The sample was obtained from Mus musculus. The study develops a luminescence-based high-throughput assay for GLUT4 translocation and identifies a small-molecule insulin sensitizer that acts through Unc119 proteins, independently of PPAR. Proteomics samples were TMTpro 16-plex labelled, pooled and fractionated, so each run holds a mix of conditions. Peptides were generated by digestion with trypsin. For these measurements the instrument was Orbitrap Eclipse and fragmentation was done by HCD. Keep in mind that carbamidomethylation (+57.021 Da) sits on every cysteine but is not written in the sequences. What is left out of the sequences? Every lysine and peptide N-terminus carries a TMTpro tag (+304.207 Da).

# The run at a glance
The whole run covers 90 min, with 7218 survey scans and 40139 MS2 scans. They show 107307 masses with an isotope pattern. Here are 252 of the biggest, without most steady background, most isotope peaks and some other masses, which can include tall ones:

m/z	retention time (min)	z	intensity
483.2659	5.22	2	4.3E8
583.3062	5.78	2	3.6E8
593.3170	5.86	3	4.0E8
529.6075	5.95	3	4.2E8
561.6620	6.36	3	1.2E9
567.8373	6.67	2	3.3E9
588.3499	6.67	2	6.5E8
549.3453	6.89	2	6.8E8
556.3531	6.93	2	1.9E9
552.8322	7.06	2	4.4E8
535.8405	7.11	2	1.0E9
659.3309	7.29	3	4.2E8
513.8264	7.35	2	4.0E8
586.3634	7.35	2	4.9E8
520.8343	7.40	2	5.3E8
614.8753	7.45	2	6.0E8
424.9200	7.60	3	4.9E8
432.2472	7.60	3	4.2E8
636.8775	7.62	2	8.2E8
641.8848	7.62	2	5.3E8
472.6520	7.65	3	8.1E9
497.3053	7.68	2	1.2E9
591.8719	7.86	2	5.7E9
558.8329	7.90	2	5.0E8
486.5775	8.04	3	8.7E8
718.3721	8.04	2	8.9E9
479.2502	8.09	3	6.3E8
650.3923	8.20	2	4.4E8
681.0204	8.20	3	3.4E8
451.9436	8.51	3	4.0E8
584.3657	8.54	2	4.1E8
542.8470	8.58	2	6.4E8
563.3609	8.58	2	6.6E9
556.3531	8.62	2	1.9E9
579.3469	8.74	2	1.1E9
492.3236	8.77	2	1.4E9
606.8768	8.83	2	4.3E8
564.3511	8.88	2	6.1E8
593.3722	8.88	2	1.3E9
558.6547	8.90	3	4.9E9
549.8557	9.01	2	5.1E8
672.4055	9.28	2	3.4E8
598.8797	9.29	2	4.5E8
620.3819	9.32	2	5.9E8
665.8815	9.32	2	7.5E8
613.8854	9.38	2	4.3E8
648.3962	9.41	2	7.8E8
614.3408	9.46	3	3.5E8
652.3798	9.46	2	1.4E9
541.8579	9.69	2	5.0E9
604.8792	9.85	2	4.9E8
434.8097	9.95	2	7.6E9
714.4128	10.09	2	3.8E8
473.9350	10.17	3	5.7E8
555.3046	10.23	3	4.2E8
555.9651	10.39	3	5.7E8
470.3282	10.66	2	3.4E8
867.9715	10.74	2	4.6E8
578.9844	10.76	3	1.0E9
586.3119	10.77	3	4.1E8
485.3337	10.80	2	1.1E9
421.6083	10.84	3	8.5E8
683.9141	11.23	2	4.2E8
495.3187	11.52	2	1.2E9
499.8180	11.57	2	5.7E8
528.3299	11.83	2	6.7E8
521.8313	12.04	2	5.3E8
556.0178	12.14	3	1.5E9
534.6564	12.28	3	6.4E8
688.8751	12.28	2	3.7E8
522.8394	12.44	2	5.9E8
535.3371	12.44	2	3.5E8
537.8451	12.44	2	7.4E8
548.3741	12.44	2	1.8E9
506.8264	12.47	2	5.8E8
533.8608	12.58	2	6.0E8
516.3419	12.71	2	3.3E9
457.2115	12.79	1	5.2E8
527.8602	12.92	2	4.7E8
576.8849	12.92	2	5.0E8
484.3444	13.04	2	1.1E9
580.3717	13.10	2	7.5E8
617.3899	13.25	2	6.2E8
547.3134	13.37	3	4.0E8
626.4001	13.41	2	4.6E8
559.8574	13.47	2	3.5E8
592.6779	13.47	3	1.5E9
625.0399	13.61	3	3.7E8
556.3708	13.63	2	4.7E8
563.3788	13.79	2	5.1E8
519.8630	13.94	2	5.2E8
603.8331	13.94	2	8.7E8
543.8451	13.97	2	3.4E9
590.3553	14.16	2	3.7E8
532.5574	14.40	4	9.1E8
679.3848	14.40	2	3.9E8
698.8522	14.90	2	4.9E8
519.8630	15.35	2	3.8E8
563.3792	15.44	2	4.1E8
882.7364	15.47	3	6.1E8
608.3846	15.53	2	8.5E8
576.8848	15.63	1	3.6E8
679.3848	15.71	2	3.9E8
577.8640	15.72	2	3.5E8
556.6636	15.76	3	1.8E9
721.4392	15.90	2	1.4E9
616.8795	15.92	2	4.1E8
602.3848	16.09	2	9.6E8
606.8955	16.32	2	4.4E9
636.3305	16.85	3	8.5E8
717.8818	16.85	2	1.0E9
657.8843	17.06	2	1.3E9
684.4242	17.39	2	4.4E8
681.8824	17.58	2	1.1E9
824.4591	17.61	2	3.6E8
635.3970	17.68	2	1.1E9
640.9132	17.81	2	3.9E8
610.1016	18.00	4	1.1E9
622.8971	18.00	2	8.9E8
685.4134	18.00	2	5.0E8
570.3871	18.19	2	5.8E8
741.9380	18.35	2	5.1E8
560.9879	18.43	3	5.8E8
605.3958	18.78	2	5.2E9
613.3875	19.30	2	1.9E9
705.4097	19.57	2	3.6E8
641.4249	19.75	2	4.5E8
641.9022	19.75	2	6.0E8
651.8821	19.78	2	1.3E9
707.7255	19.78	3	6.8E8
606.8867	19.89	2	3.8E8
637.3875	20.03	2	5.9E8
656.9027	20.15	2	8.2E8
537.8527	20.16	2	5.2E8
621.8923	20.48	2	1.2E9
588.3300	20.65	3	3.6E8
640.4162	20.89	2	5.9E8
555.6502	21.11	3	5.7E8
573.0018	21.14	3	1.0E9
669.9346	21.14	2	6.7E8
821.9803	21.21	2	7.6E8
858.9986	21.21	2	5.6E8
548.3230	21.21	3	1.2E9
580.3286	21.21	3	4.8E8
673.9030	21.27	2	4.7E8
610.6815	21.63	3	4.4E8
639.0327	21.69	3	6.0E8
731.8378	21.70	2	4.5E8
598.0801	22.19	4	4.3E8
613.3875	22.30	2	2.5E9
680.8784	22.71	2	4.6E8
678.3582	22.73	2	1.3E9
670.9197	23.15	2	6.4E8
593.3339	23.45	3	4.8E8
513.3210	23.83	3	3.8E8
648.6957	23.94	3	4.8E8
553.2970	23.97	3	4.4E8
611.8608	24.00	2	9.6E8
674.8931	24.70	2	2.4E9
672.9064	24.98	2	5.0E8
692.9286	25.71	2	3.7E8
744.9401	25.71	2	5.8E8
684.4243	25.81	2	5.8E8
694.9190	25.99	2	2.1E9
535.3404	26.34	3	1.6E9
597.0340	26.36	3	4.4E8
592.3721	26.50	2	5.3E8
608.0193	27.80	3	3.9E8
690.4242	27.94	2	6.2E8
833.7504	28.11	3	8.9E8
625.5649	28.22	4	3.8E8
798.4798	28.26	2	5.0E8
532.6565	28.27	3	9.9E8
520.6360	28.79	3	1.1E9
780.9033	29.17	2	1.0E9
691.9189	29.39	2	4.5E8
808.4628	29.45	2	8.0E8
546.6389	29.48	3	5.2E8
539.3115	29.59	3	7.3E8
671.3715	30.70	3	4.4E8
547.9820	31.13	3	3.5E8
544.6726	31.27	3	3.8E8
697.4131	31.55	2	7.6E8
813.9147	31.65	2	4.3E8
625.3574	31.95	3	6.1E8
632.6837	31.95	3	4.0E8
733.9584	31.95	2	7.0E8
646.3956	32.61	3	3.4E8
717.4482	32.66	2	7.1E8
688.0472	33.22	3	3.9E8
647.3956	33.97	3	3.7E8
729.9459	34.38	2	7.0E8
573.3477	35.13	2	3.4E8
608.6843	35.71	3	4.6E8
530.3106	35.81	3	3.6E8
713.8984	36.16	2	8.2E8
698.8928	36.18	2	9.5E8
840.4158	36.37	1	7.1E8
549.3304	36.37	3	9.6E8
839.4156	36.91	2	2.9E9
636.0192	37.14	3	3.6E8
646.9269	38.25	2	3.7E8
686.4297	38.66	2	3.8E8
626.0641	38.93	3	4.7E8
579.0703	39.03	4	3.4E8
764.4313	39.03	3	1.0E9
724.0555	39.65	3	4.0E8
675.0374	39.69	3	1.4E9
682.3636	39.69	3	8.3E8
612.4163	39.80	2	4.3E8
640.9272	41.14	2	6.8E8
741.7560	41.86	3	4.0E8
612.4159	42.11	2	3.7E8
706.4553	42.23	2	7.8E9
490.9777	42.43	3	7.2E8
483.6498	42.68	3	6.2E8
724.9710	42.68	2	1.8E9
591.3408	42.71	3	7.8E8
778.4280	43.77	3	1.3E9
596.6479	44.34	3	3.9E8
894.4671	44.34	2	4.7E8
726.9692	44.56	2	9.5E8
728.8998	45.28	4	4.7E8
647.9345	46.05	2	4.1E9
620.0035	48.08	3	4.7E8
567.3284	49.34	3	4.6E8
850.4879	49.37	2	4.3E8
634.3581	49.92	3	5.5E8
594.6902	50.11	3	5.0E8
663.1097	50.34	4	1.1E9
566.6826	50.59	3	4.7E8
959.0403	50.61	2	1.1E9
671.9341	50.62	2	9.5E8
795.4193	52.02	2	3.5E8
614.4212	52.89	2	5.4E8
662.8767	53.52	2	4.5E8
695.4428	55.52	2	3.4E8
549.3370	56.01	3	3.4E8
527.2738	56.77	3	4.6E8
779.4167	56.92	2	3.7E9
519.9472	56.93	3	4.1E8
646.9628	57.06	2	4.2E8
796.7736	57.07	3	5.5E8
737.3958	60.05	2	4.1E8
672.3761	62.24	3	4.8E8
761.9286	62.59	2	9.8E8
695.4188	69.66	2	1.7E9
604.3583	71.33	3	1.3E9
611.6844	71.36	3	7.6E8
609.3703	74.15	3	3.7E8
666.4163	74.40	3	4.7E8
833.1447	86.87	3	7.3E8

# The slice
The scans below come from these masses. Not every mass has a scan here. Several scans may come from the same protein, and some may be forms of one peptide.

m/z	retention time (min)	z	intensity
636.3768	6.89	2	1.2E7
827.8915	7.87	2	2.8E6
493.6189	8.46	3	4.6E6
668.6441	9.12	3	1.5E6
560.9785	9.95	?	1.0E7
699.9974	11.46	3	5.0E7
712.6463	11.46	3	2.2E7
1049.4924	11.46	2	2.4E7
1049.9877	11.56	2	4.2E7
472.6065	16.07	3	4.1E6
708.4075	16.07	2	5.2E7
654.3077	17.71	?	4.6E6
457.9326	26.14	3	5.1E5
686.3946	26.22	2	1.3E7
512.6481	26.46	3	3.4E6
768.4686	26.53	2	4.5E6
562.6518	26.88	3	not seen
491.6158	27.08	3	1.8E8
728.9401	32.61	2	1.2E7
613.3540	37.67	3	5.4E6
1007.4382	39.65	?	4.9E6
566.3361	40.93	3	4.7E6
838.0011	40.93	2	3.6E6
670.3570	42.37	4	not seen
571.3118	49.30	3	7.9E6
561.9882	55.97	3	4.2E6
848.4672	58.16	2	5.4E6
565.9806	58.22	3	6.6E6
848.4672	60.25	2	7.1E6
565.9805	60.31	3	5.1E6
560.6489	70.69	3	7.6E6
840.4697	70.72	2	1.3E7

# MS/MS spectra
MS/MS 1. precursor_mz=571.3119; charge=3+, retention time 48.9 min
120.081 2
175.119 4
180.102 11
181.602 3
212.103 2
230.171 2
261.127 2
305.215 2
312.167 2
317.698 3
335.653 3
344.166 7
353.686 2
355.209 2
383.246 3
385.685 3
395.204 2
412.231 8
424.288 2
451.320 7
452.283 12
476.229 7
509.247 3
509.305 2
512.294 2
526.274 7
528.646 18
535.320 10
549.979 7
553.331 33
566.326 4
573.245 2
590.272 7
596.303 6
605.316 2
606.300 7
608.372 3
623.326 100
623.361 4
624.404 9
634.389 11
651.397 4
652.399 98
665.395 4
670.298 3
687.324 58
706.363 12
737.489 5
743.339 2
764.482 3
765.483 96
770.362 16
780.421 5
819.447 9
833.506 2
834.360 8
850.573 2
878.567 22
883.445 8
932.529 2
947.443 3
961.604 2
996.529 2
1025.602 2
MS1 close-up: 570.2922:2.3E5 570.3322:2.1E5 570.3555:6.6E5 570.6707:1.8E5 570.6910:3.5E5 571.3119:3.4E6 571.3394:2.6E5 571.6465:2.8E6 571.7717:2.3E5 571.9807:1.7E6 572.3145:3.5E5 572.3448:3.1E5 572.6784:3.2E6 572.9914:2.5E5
Peak labels:
175.12: y1 +R
476.23: y4 +GPM(ox)
590.27: y5 +N
687.32: y6 +P
344.17: y6(2+)
834.36: y7 +M(ox)
947.44: y8 +L
452.28: b1 +F
553.33: b2 +T
652.40: b3 +V
765.48: b4 +L
878.57: b5 +L
1025.60: b6 +M(ox)
355.21: y3-CH4SO
412.23: y4-CH4SO
526.27: y5-CH4SO
573.25: y5-NH3
623.33: y6-CH4SO
670.30: y6-NH3
312.17: y6-CH4SO(2+)
335.65: y6-NH3(2+)
770.36: y7-CH4SO
883.45: y8-CH4SO
996.53: y9-CH4SO
535.32: b2-H2O
634.39: b3-H2O
961.60: b6-CH4SO
424.29: a1
624.40: a3
737.49: a4
850.57: a5
549.98: prec-CH4SO(3+)
212.10: int(PN)
261.13: int(LM(ox))
120.08: Imm-F
305.22: cleaved tag
Suggested sequence: FTVLLM(ox)PNGPM(ox)R - almost certain

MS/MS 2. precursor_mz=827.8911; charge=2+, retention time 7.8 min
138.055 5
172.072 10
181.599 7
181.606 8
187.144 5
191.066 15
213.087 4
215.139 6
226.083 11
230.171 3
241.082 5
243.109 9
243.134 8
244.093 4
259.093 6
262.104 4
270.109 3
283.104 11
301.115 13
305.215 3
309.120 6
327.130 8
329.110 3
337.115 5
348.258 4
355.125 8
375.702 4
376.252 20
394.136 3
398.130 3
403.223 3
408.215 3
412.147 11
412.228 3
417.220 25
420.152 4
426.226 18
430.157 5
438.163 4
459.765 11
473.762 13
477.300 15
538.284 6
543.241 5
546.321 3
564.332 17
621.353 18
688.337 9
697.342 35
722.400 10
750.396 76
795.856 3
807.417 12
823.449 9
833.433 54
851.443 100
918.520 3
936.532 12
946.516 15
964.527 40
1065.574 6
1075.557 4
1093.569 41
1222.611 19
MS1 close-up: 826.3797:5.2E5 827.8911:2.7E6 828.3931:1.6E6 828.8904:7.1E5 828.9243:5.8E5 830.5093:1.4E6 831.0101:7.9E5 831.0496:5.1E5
Peak labels:
191.07: y2 +GD
262.10: y3 +A
376.25: b1 +A
477.30: b2 +T
564.33: b3 +S
621.35: b4 +G
750.40: b5 +E
851.44: b6 +T
964.53: b7 +L
1093.57: b8 +E
1222.61: b9 +E
244.09: y3-H2O
301.12: y4-H2O
546.32: b3-H2O
833.43: b6-H2O
946.52: b7-H2O
1075.56: b8-H2O
348.26: a1
722.40: a5
823.45: a6
936.53: a7
1065.57: a8
172.07: int(NG)
187.14: int(TL-CO)
215.14: int(TL)
241.08: int(EE-H2O)
243.11: int(NGA)
243.13: int(LE)
259.09: int(EE)
430.16: int(EENG)
305.22: cleaved tag
Suggested sequence: ATSGETLEENGAGD - almost certain

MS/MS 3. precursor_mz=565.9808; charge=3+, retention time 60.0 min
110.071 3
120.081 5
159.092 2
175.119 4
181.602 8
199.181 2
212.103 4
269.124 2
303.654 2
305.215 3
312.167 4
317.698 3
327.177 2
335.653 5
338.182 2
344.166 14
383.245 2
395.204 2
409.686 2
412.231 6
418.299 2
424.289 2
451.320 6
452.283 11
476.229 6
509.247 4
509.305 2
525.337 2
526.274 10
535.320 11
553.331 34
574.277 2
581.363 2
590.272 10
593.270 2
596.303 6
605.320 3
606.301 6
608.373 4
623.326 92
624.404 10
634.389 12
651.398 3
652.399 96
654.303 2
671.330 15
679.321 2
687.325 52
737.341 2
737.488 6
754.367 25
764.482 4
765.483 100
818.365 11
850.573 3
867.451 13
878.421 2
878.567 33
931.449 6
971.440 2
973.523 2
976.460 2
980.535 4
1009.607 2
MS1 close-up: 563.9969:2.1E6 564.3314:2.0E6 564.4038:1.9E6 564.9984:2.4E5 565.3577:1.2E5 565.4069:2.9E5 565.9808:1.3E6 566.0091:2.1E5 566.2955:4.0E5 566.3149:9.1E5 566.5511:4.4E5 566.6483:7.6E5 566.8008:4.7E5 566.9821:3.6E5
Relative to scan 1, this peptide measures about 15.99 Da lighter. Recurring here: that scan's b3, b4, b5, y1, y4, y5, y6 and y6(2+). Shifted by that mass: scan 1's b6 to 1009.61, y7 to 818.37, y8 to 931.45.
Peak labels:
175.12: y1 +R
476.23: y4 +GPM(ox)
590.27: y5 +N
687.33: y6 +P
344.17: y6(2+)
818.37: y7 +M
409.69: y7(2+)
931.45: y8 +L
452.28: b1 +F
553.33: b2 +T
652.40: b3 +V
765.48: b4 +L
878.57: b5 +L
1009.61: b6 +M
412.23: y4-CH4SO
526.27: y5-CH4SO
623.33: y6-CH4SO
312.17: y6-CH4SO(2+)
335.65: y6-NH3(2+)
754.37: y7-CH4SO
867.45: y8-CH4SO
980.54: y9-CH4SO
535.32: b2-H2O
634.39: b3-H2O
424.29: a1
525.34: a2
624.40: a3
737.49: a4
850.57: a5
212.10: int(PN)
269.12: int(PNG)
120.08: Imm-F
305.22: cleaved tag
Suggested sequence: FTVLLMPNGPM(ox)R - almost certain

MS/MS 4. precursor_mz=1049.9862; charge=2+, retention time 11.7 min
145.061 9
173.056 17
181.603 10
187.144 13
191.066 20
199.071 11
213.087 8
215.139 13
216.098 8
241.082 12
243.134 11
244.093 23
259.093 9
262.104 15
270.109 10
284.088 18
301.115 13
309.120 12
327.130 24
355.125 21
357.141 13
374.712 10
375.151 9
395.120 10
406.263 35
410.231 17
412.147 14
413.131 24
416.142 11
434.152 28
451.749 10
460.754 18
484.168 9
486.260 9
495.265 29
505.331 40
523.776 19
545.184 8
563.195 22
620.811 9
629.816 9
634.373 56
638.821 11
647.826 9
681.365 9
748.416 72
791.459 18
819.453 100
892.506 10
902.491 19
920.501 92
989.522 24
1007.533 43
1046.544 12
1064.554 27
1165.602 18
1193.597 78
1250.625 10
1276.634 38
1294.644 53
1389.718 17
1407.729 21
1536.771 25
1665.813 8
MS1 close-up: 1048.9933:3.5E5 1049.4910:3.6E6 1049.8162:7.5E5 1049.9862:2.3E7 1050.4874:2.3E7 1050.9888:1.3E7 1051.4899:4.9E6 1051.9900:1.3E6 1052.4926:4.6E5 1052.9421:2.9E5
Peak labels:
191.07: y2 +GD
262.10: y3 +A
434.15: y5 +N(deam)G
563.20: y6 +E
406.26: b1 +T
505.33: b2 +V
634.37: b3 +E
748.42: b4 +N
819.45: b5 +A
920.50: b6 +T
1007.53: b7 +S
1064.55: b8 +G
1193.60: b9 +E
1294.64: b10 +T
1407.73: b11 +L
1536.77: b12 +E
1665.81: b13 +E
173.06: y2-H2O
244.09: y3-H2O
301.12: y4-H2O
416.14: y5-H2O
545.18: y6-H2O
902.49: b6-H2O
989.52: b7-H2O
1046.54: b8-H2O
1276.63: b10-H2O
1389.72: b11-H2O
791.46: a5
892.51: a6
1165.60: a9
145.06: int(SG)
187.14: int(TL-CO)
215.14: int(TL)
241.08: int(EE-H2O)
243.13: int(LE)
259.09: int(EE)
375.15: int(TSGE)
Suggested sequence: TVENATSGETLEEN(deam)GAGD - almost certain

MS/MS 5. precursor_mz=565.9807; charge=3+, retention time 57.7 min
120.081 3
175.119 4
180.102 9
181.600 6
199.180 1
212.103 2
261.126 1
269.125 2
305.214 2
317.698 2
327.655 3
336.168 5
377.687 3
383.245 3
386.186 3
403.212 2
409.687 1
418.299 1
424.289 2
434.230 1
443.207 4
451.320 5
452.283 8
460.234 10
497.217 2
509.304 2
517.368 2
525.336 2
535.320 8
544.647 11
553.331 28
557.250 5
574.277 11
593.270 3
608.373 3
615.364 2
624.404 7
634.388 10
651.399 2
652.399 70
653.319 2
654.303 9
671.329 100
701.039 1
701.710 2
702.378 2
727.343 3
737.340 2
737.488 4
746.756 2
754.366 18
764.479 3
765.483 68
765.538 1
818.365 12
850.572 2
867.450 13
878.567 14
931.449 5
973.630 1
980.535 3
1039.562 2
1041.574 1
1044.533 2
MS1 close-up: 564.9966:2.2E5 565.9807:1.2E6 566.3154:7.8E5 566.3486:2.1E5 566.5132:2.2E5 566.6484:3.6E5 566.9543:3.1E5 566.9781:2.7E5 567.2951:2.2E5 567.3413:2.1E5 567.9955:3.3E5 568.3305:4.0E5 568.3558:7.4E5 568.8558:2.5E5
The same precursor as scan 3, but 2 min earlier. A modification may sit on another residue here, which would move the fragments between the two sites. Recurring here: that scan's b2, b3, b4, b5, y1, y7, y7(2+) and y8.
Peak labels:
175.12: y1 +R
403.21: y3 +PM
460.23: y4 +G
574.28: y5 +N
671.33: y6 +P
336.17: y6(2+)
818.37: y7 +M(ox)
409.69: y7(2+)
931.45: y8 +L
1044.53: y9 +L
452.28: b1 +F
553.33: b2 +T
652.40: b3 +V
765.48: b4 +L
878.57: b5 +L
386.19: y3-NH3
443.21: y4-NH3
557.25: y5-NH3
654.30: y6-NH3
327.66: y6-NH3(2+)
754.37: y7-CH4SO
377.69: y7-CH4SO(2+)
867.45: y8-CH4SO
980.54: y9-CH4SO
535.32: b2-H2O
634.39: b3-H2O
424.29: a1
525.34: a2
624.40: a3
737.49: a4
850.57: a5
544.65: prec-CH4SO(3+)
212.10: int(PN)
261.13: int(LM(ox))
269.13: int(PNG)
497.22: int(PNGPM)
120.08: Imm-F
305.21: cleaved tag
Suggested sequence: FTVLLM(ox)PNGPMR - almost certain

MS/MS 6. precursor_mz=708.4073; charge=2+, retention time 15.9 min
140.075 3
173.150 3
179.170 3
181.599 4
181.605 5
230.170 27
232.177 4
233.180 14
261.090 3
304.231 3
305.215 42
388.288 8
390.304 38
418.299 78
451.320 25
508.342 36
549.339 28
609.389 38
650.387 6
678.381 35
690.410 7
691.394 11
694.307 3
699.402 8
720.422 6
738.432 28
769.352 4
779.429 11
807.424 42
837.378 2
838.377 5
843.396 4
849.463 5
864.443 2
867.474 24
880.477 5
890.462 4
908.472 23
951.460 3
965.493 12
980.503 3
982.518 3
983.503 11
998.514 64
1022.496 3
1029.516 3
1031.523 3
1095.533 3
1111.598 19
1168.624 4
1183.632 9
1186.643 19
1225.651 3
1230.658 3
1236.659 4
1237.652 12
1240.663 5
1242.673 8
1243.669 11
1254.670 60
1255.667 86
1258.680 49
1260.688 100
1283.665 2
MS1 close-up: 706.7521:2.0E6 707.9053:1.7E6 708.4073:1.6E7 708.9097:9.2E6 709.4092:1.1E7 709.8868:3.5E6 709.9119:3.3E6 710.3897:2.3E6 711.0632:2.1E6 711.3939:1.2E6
Peak labels:
451.32: y1 +K
508.34: y2 +G
609.39: y3 +T
738.43: y4 +E
867.47: y5 +E
998.51: y6 +M
418.30: b1 +I
549.34: b2 +M
678.38: b3 +E
807.42: b4 +E
908.47: b5 +T
965.49: b6 +G
720.42: y4-H2O
849.46: y5-H2O
980.50: y6-H2O
890.46: b5-H2O
390.30: a1
650.39: a3
779.43: a4
880.48: a5
699.40: prec-H2O(2+)
261.09: int(ME)
305.22: cleaved tag
Suggested sequence: IMEETGK - almost certain

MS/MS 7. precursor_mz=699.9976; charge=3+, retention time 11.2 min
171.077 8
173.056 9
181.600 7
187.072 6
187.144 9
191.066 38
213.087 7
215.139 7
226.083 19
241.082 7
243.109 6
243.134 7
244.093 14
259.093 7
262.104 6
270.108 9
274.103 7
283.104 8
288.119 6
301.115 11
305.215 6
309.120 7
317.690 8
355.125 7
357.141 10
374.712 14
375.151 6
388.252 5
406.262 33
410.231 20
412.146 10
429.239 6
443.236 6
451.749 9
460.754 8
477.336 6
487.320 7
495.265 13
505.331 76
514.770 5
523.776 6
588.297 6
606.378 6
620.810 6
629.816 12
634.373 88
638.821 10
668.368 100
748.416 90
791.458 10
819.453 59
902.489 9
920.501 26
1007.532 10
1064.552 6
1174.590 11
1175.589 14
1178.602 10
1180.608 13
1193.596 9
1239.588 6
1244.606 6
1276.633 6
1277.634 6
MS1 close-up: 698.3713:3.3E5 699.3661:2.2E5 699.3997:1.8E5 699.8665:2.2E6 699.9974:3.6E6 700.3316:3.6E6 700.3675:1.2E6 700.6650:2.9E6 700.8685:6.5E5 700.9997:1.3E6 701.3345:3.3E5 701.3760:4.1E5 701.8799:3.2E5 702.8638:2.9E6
Compared with scan 4, the neutral mass is about 0.99 Da lighter. Recurring here: that scan's b4, b5, b6, b7, b8, b9, y2 and y3.
Peak labels:
191.07: y2 +GD
262.10: y3 +A
406.26: b1 +T
505.33: b2 +V
634.37: b3 +E
748.42: b4 +N
819.45: b5 +A
920.50: b6 +T
1007.53: b7 +S
1064.55: b8 +G
1193.60: b9 +E
173.06: y2-H2O
244.09: y3-H2O
301.12: y4-H2O
487.32: b2-H2O
902.49: b6-H2O
1175.59: b9-H2O
1276.63: b10-H2O
477.34: a2
606.38: a3
791.46: a5
187.07: int(GE)
187.14: int(TL-CO)
215.14: int(TL)
241.08: int(EE-H2O)
243.11: int(NGA)
243.13: int(LE)
259.09: int(EE)
270.11: int(GET-H2O)
274.10: int(SGE)
288.12: int(GET)
375.15: int(TSGE)
305.22: cleaved tag
1277.63: b10-H2O iso1
Suggested sequence: TVENATSGETLEENGAGD - almost certain

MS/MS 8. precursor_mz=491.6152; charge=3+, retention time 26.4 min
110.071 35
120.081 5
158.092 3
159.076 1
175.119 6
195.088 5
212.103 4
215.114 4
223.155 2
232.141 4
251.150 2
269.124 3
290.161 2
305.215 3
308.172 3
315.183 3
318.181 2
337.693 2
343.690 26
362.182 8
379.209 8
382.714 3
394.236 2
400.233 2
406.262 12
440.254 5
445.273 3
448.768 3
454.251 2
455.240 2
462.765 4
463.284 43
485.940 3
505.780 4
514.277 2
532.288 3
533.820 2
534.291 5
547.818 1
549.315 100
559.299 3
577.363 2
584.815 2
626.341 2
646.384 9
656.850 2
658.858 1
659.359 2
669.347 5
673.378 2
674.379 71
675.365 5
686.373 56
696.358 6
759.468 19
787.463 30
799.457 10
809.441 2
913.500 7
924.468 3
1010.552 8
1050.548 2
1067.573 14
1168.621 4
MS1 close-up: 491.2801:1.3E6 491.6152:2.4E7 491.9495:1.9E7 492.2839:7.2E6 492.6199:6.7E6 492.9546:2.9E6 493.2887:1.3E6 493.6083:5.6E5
Peak labels:
175.12: y1 +R
232.14: y2 +G
379.21: y3 +F
549.32: y5 +GL
686.37: y6 +H
343.69: y6(2+)
799.46: y7 +L
400.23: y7(2+)
913.50: y8 +N
1010.55: y9 +P
505.78: y9(2+)
1067.57: y10 +G
534.29: y10(2+)
406.26: b1 +T
463.28: b2 +G
674.38: b4 +PN
787.46: b5 +L
462.77: b6(2+) +H
547.82: b8(2+) +GL
158.09: y1-NH3
215.11: y2-NH3
362.18: y3-NH3
532.29: y5-NH3
669.35: y6-NH3
1050.55: y10-NH3
445.27: b2-H2O
454.25: b6-NH3(2+)
646.38: a4
759.47: a5
485.94: prec-NH3(3+)
195.09: int(HG)
212.10: int(PN)
223.16: int(LH-CO)
251.15: int(LH)
269.12: int(GPN)
308.17: int(LHG)
318.18: int(GLF)
455.24: int(HGLF)
110.07: Imm-H
120.08: Imm-F
305.22: cleaved tag
Suggested sequence: TGPNLHGLFGR - almost certain

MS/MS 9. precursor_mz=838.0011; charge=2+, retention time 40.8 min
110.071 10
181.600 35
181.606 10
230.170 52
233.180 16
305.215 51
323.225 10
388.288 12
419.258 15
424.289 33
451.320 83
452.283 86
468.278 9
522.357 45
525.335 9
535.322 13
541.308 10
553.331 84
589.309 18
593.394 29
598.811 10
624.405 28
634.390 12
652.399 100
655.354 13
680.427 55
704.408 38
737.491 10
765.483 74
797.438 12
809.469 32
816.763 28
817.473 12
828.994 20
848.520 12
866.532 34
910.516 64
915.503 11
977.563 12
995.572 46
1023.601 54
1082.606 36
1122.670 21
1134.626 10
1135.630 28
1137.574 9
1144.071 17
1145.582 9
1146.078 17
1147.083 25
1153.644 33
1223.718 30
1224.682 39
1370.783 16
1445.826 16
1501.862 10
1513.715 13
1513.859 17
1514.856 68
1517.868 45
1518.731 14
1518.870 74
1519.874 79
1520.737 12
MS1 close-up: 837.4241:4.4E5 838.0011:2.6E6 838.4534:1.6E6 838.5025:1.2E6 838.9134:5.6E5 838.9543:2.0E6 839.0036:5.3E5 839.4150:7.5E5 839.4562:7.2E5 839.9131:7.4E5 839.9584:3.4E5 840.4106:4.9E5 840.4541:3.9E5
Peak labels:
451.32: y1 +K
522.36: y2 +A
593.39: y3 +A
680.43: y4 +S
809.47: y5 +E
910.52: y6 +T
1023.60: y7 +L
1122.67: y8 +V
1223.72: y9 +T
452.28: b1 +F
553.33: b2 +T
652.40: b3 +V
765.48: b4 +L
866.53: b5 +T
995.57: b6 +E
1082.61: b7 +S
1153.64: b8 +A
1224.68: b9 +A
535.32: b2-H2O
634.39: b3-H2O
848.52: b5-H2O
977.56: b6-H2O
1135.63: b8-H2O
424.29: a1
525.34: a2
624.41: a3
737.49: a4
828.99: prec-H2O(2+)
305.22: cleaved tag
Suggested sequence: FTVLTESAAK - almost certain

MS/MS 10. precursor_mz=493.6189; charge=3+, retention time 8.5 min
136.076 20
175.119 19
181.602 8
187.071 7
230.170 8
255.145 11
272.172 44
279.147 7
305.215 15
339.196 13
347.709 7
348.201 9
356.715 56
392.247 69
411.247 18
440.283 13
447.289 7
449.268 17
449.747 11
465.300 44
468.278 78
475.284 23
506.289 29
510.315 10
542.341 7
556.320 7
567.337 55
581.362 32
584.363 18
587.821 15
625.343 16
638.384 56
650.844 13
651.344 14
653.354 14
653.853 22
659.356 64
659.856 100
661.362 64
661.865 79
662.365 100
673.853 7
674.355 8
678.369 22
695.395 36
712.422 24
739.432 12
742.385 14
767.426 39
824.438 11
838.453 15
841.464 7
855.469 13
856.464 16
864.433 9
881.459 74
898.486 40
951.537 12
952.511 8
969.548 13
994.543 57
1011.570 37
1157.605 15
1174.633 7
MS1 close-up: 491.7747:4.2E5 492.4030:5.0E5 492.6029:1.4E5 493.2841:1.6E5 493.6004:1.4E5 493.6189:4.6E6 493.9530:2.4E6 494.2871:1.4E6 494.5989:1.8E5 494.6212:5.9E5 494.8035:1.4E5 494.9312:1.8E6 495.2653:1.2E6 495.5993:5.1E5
Peak labels:
175.12: y1 +R
272.17: y2 +P
584.36: y5 +GVR
712.42: y6 +Q
356.72: y6(2+)
841.46: y7 +E
898.49: y8 +G
449.75: y8(2+)
1011.57: y9 +L
506.29: y9(2+)
468.28: b1 +Y
581.36: b2 +L
638.38: b3 +G
767.43: b4 +E
952.51: b6 +QG
255.15: y2-NH3
411.25: y3-NH3
510.32: y4-NH3
567.34: y5-NH3
695.40: y6-NH3
348.20: y6-NH3(2+)
824.44: y7-NH3
881.46: y8-NH3
994.54: y9-NH3
440.28: a1
739.43: a4
187.07: int(GE)
136.08: Imm-Y
305.22: cleaved tag
Suggested sequence: YLGEQGVRPR - almost certain

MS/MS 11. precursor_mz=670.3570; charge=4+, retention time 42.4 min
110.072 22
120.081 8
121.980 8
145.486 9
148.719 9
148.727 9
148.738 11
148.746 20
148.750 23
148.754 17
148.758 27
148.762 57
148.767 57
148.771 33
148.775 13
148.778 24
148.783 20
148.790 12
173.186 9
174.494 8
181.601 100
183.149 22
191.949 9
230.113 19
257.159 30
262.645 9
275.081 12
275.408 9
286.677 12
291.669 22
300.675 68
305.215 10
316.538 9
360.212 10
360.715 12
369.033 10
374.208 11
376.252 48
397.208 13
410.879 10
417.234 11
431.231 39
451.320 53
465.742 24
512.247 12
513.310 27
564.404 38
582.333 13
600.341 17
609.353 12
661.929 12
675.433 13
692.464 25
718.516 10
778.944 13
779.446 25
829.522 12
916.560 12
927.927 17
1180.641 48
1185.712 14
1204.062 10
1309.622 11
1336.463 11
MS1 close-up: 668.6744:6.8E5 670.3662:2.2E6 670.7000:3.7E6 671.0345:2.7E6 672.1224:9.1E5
Peak labels:
451.32: y1 +K
564.40: y2 +L
692.46: y3 +Q
829.52: y4 +H
916.56: y5 +S
609.35: y8(2+) +GML
778.94: y11(2+) +PIE
376.25: b1 +A
513.31: b2 +H
257.16: b2(2+)
600.34: b3 +S
300.68: b3(2+)
374.21: b4(2+) +F
431.23: b5(2+) +N
675.43: y3-NH3
582.33: b3-H2O
291.67: b3-H2O(2+)
397.21: int(PIEG)
110.07: Imm-H
120.08: Imm-F
305.22: cleaved tag
Suggested sequence: AHSFNCTPIEGMLSHQLK - almost certain

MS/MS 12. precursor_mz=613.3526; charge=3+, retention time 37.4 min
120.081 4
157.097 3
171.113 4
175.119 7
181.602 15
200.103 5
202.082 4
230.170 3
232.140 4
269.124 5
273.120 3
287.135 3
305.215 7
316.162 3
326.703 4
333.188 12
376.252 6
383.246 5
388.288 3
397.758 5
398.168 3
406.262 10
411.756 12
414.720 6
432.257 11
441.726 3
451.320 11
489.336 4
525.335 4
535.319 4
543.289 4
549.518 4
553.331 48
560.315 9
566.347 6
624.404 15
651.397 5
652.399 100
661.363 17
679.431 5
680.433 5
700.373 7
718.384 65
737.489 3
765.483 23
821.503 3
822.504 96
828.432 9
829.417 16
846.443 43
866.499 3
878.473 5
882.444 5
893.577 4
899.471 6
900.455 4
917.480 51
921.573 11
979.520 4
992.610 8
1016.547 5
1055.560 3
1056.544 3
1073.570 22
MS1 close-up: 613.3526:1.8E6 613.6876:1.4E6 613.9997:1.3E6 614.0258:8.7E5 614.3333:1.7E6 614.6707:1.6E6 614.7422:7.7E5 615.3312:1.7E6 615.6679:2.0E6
Peak labels:
175.12: y1 +R
232.14: y2 +G
333.19: y3 +T
432.26: y4 +V
560.32: y5 +Q
661.36: y6 +T
718.38: y7 +G
846.44: y8 +Q
917.48: y9 +A
1016.55: y10 +V
1073.57: y11 +G
406.26: b1 +T
553.33: b2 +F
652.40: b3 +V
765.48: b4 +I
822.50: b5 +G
921.57: b6 +V
992.61: b7 +A
316.16: y3-NH3
543.29: y5-NH3
700.37: y7-H2O
828.43: y8-H2O
829.42: y8-NH3
414.72: y8-H2O(2+)
899.47: y9-H2O
900.46: y9-NH3
1055.56: y11-H2O
1056.54: y11-NH3
535.32: b2-H2O
525.34: a2
624.40: a3
737.49: a4
893.58: a6
157.10: int(GV)
171.11: int(IG)
200.10: int(AQ)
269.12: int(QGT-H2O)
287.14: int(QGT)
120.08: Imm-F
305.22: cleaved tag
Suggested sequence: TFVIGVAQGTQVTGR - almost certain

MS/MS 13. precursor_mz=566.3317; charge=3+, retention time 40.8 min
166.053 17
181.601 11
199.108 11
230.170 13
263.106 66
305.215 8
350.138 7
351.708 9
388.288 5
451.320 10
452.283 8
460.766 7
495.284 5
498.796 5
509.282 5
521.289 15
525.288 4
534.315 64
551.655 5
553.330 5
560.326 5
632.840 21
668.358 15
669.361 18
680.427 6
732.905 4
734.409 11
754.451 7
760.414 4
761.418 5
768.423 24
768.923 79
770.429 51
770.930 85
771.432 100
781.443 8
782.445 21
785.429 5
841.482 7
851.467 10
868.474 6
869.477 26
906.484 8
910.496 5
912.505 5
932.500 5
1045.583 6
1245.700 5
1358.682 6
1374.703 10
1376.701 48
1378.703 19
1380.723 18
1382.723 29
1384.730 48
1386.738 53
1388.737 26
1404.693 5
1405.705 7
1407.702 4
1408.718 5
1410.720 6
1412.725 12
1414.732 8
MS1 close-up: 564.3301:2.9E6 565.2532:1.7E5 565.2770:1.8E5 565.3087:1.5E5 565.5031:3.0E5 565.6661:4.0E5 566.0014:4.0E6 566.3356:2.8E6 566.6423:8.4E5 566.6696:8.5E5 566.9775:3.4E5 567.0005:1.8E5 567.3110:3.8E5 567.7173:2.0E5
Peak labels:
451.32: y1 +K
680.43: y4 +SAA
932.50: y6 +TE(na)
1045.58: y7 +L
1245.70: y9 +TV
452.28: b1 +F
553.33: b2 +T
560.33: prec-H2O(3+)
305.22: cleaved tag
Suggested sequence: FTVLTESAAK + a sodium ion in place of a proton (+21.982 Da) (site open) - about even

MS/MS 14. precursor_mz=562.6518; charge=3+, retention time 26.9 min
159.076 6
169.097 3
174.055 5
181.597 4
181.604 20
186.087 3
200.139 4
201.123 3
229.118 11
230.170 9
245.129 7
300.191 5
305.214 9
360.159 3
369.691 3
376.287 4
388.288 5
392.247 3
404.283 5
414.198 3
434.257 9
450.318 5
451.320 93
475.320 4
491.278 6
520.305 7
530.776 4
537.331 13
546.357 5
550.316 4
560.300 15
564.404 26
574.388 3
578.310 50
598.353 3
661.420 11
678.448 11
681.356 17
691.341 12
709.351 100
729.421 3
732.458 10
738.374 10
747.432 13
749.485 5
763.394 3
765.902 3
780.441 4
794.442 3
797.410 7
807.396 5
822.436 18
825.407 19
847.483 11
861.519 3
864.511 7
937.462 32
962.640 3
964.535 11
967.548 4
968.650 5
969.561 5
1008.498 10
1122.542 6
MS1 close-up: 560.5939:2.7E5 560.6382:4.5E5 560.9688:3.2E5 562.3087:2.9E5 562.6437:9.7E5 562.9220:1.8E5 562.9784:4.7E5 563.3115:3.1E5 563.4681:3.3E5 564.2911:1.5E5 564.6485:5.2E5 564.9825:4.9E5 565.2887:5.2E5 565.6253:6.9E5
Peak labels:
451.32: y1 +K
564.40: y2 +L
678.45: y3 +N
749.49: y4 +A
864.51: y5 +D
434.26: b1 +E
491.28: b2 +G
578.31: b3 +S
709.35: b4 +M
822.44: b5 +I
937.46: b6 +D
1008.50: b7 +A
1122.54: b8 +N
661.42: y3-NH3
732.46: y4-NH3
847.48: y5-NH3
560.30: b3-H2O
691.34: b4-H2O
550.32: a3
681.36: a4
794.44: a5
186.09: int(AN)
201.12: int(ID-CO)
229.12: int(ID)
360.16: int(MID)
414.20: int(IDAN)
305.21: cleaved tag
Suggested sequence: EGSMIDANLK - almost certain

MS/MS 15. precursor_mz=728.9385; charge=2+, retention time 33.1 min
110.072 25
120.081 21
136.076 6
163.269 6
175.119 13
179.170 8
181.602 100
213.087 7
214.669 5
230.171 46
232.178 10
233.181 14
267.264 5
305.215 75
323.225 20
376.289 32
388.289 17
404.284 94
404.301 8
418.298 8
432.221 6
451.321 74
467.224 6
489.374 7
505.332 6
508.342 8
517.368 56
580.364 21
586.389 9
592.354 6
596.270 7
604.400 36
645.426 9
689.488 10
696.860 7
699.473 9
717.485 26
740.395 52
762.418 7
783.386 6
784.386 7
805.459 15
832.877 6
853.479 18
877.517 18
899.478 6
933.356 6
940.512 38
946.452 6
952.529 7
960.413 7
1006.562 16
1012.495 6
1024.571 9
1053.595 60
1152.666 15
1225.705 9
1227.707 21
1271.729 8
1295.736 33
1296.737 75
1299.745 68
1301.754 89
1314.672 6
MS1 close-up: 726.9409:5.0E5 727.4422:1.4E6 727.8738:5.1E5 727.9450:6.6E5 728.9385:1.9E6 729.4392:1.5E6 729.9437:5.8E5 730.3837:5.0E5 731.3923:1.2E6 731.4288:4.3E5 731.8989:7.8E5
Peak labels:
451.32: y1 +K
580.36: y2 +E
740.40: y3 +C
853.48: y4 +L
940.51: y5 +S
1053.60: y6 +L
404.28: b1 +V
517.37: b2 +L
604.40: b3 +S
717.49: b4 +L
877.52: b5 +C
1006.56: b6 +E
586.39: b3-H2O
699.47: b4-H2O
376.29: a1
489.37: a2
689.49: a4
305.22: cleaved tag
Suggested sequence: VLSLCEK - almost certain

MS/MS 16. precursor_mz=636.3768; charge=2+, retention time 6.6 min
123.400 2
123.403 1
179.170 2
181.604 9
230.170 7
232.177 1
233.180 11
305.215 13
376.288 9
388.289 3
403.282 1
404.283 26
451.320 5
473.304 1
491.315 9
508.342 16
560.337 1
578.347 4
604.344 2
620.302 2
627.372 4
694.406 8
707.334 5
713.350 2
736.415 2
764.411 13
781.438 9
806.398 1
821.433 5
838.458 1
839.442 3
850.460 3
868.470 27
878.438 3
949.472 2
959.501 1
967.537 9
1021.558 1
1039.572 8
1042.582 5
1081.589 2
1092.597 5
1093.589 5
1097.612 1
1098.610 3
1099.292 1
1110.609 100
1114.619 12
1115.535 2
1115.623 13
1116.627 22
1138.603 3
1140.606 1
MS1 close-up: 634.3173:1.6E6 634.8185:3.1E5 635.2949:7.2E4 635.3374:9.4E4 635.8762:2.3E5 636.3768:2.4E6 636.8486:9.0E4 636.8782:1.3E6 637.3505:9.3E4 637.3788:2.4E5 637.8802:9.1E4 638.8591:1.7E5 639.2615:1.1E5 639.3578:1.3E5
Peak labels:
451.32: y1 +K
508.34: y2 +G
694.41: y4 +GE
781.44: y5 +S
868.47: y6 +S
404.28: b1 +V
491.32: b2 +S
578.35: b3 +S
764.41: b5 +GE
821.43: b6 +G
850.46: y6-H2O
473.30: b2-H2O
560.34: b3-H2O
376.29: a1
736.42: a5
627.37: prec-H2O(2+)
305.22: cleaved tag
Suggested sequence: VSSGEGK - almost certain

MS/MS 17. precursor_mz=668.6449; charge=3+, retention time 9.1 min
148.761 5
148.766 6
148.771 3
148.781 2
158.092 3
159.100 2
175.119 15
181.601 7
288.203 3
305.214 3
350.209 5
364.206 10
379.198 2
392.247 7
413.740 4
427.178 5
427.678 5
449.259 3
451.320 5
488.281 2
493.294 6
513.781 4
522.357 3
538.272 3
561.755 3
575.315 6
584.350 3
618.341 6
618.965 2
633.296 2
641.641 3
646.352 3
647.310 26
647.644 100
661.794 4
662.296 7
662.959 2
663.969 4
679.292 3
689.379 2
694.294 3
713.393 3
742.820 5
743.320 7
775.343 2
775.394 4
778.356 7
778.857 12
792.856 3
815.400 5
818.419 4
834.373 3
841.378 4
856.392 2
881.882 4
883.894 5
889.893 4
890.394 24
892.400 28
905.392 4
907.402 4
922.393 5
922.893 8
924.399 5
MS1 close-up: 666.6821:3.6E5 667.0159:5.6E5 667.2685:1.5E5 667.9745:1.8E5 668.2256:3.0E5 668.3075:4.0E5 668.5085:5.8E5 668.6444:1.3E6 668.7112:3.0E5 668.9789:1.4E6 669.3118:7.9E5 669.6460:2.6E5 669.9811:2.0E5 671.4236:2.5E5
Peak labels: -
Suggested sequence: unassigned

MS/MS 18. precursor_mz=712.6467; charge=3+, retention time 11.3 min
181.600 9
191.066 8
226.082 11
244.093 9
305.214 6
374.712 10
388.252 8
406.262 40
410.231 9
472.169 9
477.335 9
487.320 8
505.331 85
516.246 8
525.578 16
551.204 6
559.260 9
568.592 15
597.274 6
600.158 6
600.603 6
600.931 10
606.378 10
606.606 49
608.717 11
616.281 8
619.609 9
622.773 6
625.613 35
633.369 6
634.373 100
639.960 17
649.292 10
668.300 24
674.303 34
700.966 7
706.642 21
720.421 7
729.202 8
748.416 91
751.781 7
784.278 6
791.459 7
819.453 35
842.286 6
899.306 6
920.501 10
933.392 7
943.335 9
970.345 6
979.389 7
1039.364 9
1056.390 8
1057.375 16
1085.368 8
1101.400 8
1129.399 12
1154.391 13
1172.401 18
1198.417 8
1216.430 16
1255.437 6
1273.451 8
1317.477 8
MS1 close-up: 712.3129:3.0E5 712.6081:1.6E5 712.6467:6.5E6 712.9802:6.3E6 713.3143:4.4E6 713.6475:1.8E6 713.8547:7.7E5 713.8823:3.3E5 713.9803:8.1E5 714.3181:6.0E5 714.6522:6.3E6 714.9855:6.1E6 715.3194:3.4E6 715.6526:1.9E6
Against scan 7, the neutral mass is about 37.95 Da heavier. Shared peaks include that scan's b1, b2, b3, b4, b5, b6 and y2.
Peak labels:
191.07: y2 +GD
600.16: y6
729.20: y7 +E
842.29: y8 +L
943.34: y9 +T
1129.40: y11 +GE
1216.43: y12 +S
1317.48: y13 +T
406.26: b1 +T
505.33: b2 +V
634.37: b3 +E
748.42: b4 +N
819.45: b5 +A
920.50: b6 +T
244.09: y3-H2O
1198.42: y12-H2O
487.32: b2-H2O
477.34: a2
606.38: a3
720.42: a4
791.46: a5
706.64: prec-H2O(3+)
305.21: cleaved tag
Suggested sequence: TVENATSGETLEENGAGD and a calcium ion in place of two protons (+37.947 Da), position not fixed by the fragments - highly likely

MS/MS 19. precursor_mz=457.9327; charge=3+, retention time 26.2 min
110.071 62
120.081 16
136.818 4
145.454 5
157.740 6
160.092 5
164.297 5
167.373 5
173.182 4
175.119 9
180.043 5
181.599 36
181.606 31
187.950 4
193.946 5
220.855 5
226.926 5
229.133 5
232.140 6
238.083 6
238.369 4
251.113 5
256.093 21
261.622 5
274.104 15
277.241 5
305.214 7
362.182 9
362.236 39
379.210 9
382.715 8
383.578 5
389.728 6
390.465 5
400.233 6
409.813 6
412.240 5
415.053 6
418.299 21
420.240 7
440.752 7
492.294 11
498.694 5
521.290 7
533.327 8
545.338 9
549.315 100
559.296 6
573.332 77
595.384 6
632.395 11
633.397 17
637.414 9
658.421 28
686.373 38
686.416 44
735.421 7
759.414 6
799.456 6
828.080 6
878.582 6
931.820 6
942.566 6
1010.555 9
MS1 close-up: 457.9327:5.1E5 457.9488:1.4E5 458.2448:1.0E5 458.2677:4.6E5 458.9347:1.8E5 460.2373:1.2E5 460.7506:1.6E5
Compared with scan 8, this peptide measures about 101.05 Da lighter. The peaks in common include scan 8's y1, y2, y3, y5, y6, y7, y7(2+) and y9. Shifted by that mass, divided by the ion's charge: that scan's b2 to 362.24 (b1 here), b4 to 573.33 (b3 here), b5 to 686.42 (b4 here), b6(2+) to 412.24 (b5(2+) here).
Peak labels:
175.12: y1 +R
232.14: y2 +G
379.21: y3 +F
492.29: y4 +L
549.32: y5 +G
686.37: y6 +H
799.46: y7 +L
400.23: y7(2+)
1010.56: y9 +PN
362.24: b1 +G
573.33: b3 +PN
686.42: b4 +L
412.24: b5(2+) +H
440.75: b6(2+) +G
362.18: y3-NH3
545.34: a3
658.42: a4
110.07: Imm-H
120.08: Imm-F
305.21: cleaved tag
Suggested sequence: GPNLHGLFGR - almost certain

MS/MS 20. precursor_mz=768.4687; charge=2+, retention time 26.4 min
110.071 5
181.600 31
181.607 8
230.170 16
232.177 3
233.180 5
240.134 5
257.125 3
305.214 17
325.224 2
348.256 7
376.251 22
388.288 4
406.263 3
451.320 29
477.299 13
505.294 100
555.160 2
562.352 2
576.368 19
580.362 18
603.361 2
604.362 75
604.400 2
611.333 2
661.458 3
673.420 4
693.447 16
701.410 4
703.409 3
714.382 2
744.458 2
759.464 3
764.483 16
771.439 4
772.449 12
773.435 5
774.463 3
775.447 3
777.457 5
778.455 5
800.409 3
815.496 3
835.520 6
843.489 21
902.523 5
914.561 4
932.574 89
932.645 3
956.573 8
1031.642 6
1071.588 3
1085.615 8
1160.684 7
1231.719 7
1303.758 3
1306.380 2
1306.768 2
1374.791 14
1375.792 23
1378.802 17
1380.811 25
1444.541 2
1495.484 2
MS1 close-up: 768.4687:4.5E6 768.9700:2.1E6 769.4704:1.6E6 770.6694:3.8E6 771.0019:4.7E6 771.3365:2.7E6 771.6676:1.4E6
Peak labels:
451.32: y1 +K
580.36: y2 +E
693.45: y3 +L
764.48: y4 +A
835.52: y5 +A
932.57: y6 +P
1031.64: y7 +V
1160.68: y8 +E
376.25: b1 +A
505.29: b2 +E
604.36: b3 +V
701.41: b4 +P
772.45: b5 +A
843.49: b6 +A
956.57: b7 +L
1085.62: b8 +E
562.35: y2-H2O
914.56: y6-H2O
348.26: a1
477.30: a2
576.37: a3
673.42: a4
744.46: a5
815.50: a6
759.46: prec-H2O(2+)
240.13: int(PAA)
305.21: cleaved tag
Suggested sequence: AEVPAALEK - almost certain

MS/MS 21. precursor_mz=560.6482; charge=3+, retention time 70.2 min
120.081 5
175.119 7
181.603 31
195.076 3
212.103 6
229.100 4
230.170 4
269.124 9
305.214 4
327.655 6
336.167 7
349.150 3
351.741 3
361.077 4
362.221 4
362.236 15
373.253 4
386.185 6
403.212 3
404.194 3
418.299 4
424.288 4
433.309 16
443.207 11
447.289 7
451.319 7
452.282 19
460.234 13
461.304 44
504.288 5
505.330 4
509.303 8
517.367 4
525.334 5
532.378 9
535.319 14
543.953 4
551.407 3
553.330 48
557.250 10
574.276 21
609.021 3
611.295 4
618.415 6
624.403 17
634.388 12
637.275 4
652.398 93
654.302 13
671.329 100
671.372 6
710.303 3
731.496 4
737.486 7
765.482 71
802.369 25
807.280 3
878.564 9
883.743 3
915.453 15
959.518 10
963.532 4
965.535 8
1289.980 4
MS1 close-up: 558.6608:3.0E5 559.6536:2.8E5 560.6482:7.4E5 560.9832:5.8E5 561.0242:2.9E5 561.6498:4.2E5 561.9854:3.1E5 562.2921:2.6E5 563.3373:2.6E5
Compared with scan 5, this peptide measures about 16.00 Da lighter. Recurring here: that scan's b4, b5, y1, y3, y4, y5, y6 and y6(2+). Shifted by that mass: scan 5's y7 to 802.37, y8 to 915.45.
Peak labels:
175.12: y1 +R
403.21: y3 +PM
460.23: y4 +G
574.28: y5 +N
671.33: y6 +P
336.17: y6(2+)
802.37: y7 +M
915.45: y8 +L
452.28: b1 +F
553.33: b2 +T
652.40: b3 +V
765.48: b4 +L
878.56: b5 +L
386.19: y3-NH3
443.21: y4-NH3
557.25: y5-NH3
654.30: y6-NH3
327.66: y6-NH3(2+)
535.32: b2-H2O
634.39: b3-H2O
424.29: a1
525.33: a2
624.40: a3
737.49: a4
212.10: int(PN)
229.10: int(MP)
269.12: int(PNG)
120.08: Imm-F
305.21: cleaved tag
Suggested sequence: FTVLLMPNGPMR - almost certain

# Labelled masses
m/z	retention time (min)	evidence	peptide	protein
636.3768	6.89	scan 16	VSSGEGK	Pa2g4 (or a close relative)
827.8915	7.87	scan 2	ATSGETLEENGAGD	Pa2g4
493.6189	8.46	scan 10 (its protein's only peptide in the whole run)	YLGEQGVRPR	Phospho1 (rests on one peptide)
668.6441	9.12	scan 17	no label	-
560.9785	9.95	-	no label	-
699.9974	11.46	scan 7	TVENATSGETLEENGAGD	Pa2g4
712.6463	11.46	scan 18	TVENATSGETLEENGAGD plus a calcium ion in place of two protons (+37.947 Da), site not determined	Pa2g4
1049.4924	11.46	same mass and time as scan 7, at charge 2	TVENATSGETLEENGAGD	Pa2g4
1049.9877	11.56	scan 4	TVENATSGETLEEN(deam)GAGD	Pa2g4
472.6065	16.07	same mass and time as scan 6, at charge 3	IMEETGK	Pa2g4
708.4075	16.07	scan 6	IMEETGK	Pa2g4
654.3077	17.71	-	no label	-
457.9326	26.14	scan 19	GPNLHGLFGR	Cycs
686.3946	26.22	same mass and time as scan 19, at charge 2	GPNLHGLFGR	Cycs
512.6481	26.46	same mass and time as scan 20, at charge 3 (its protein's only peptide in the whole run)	AEVPAALEK	Thtpa (rests on one peptide)
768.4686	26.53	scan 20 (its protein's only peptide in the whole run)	AEVPAALEK	Thtpa (rests on one peptide)
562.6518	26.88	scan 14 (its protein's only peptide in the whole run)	EGSMIDANLK	Cog4 (rests on one peptide)
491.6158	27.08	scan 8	TGPNLHGLFGR	Cycs
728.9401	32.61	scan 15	VLSLCEK	Pa2g4
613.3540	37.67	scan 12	TFVIGVAQGTQVTGR	Pa2g4
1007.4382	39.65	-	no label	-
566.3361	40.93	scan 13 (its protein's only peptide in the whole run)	FTVLTESAAK plus a sodium ion in place of a proton (+21.982 Da), site not determined (only a guess)	Nefl, if the peptide is right (rests on one peptide)
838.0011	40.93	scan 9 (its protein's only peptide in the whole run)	FTVLTESAAK	Nefl (rests on one peptide)
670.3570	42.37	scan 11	AHSFNCTPIEGMLSHQLK	Pa2g4
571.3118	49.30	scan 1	FTVLLM(ox)PNGPM(ox)R	Pa2g4
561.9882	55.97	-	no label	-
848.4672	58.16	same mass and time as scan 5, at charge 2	FTVLLM(ox)PNGPMR	Pa2g4
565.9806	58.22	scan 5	FTVLLM(ox)PNGPMR	Pa2g4
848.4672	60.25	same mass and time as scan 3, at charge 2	FTVLLMPNGPM(ox)R	Pa2g4
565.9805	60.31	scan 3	FTVLLMPNGPM(ox)R	Pa2g4
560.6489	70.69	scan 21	FTVLLMPNGPMR	Pa2g4
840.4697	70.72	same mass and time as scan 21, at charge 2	FTVLLMPNGPMR	Pa2g4

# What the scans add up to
- Scans 1, 2, 3, 4, 5, 6, 7, 11, 12, 15, 16, 18 and 21: 8 peptides of Proliferation-associated protein 2G4 (Pa2g4, P50580). These scans cover residues 45-51, 56-62, 124-138, 174-191, 230-236, 321-332 and 377-394 of its 394 residues. 1 of the peptides could also come from a close relative.
- Scans 8 and 19: 2 peptides of Cytochrome c, somatic (Cycs, P62897). These scans cover residues 29-39 of its 105 residues.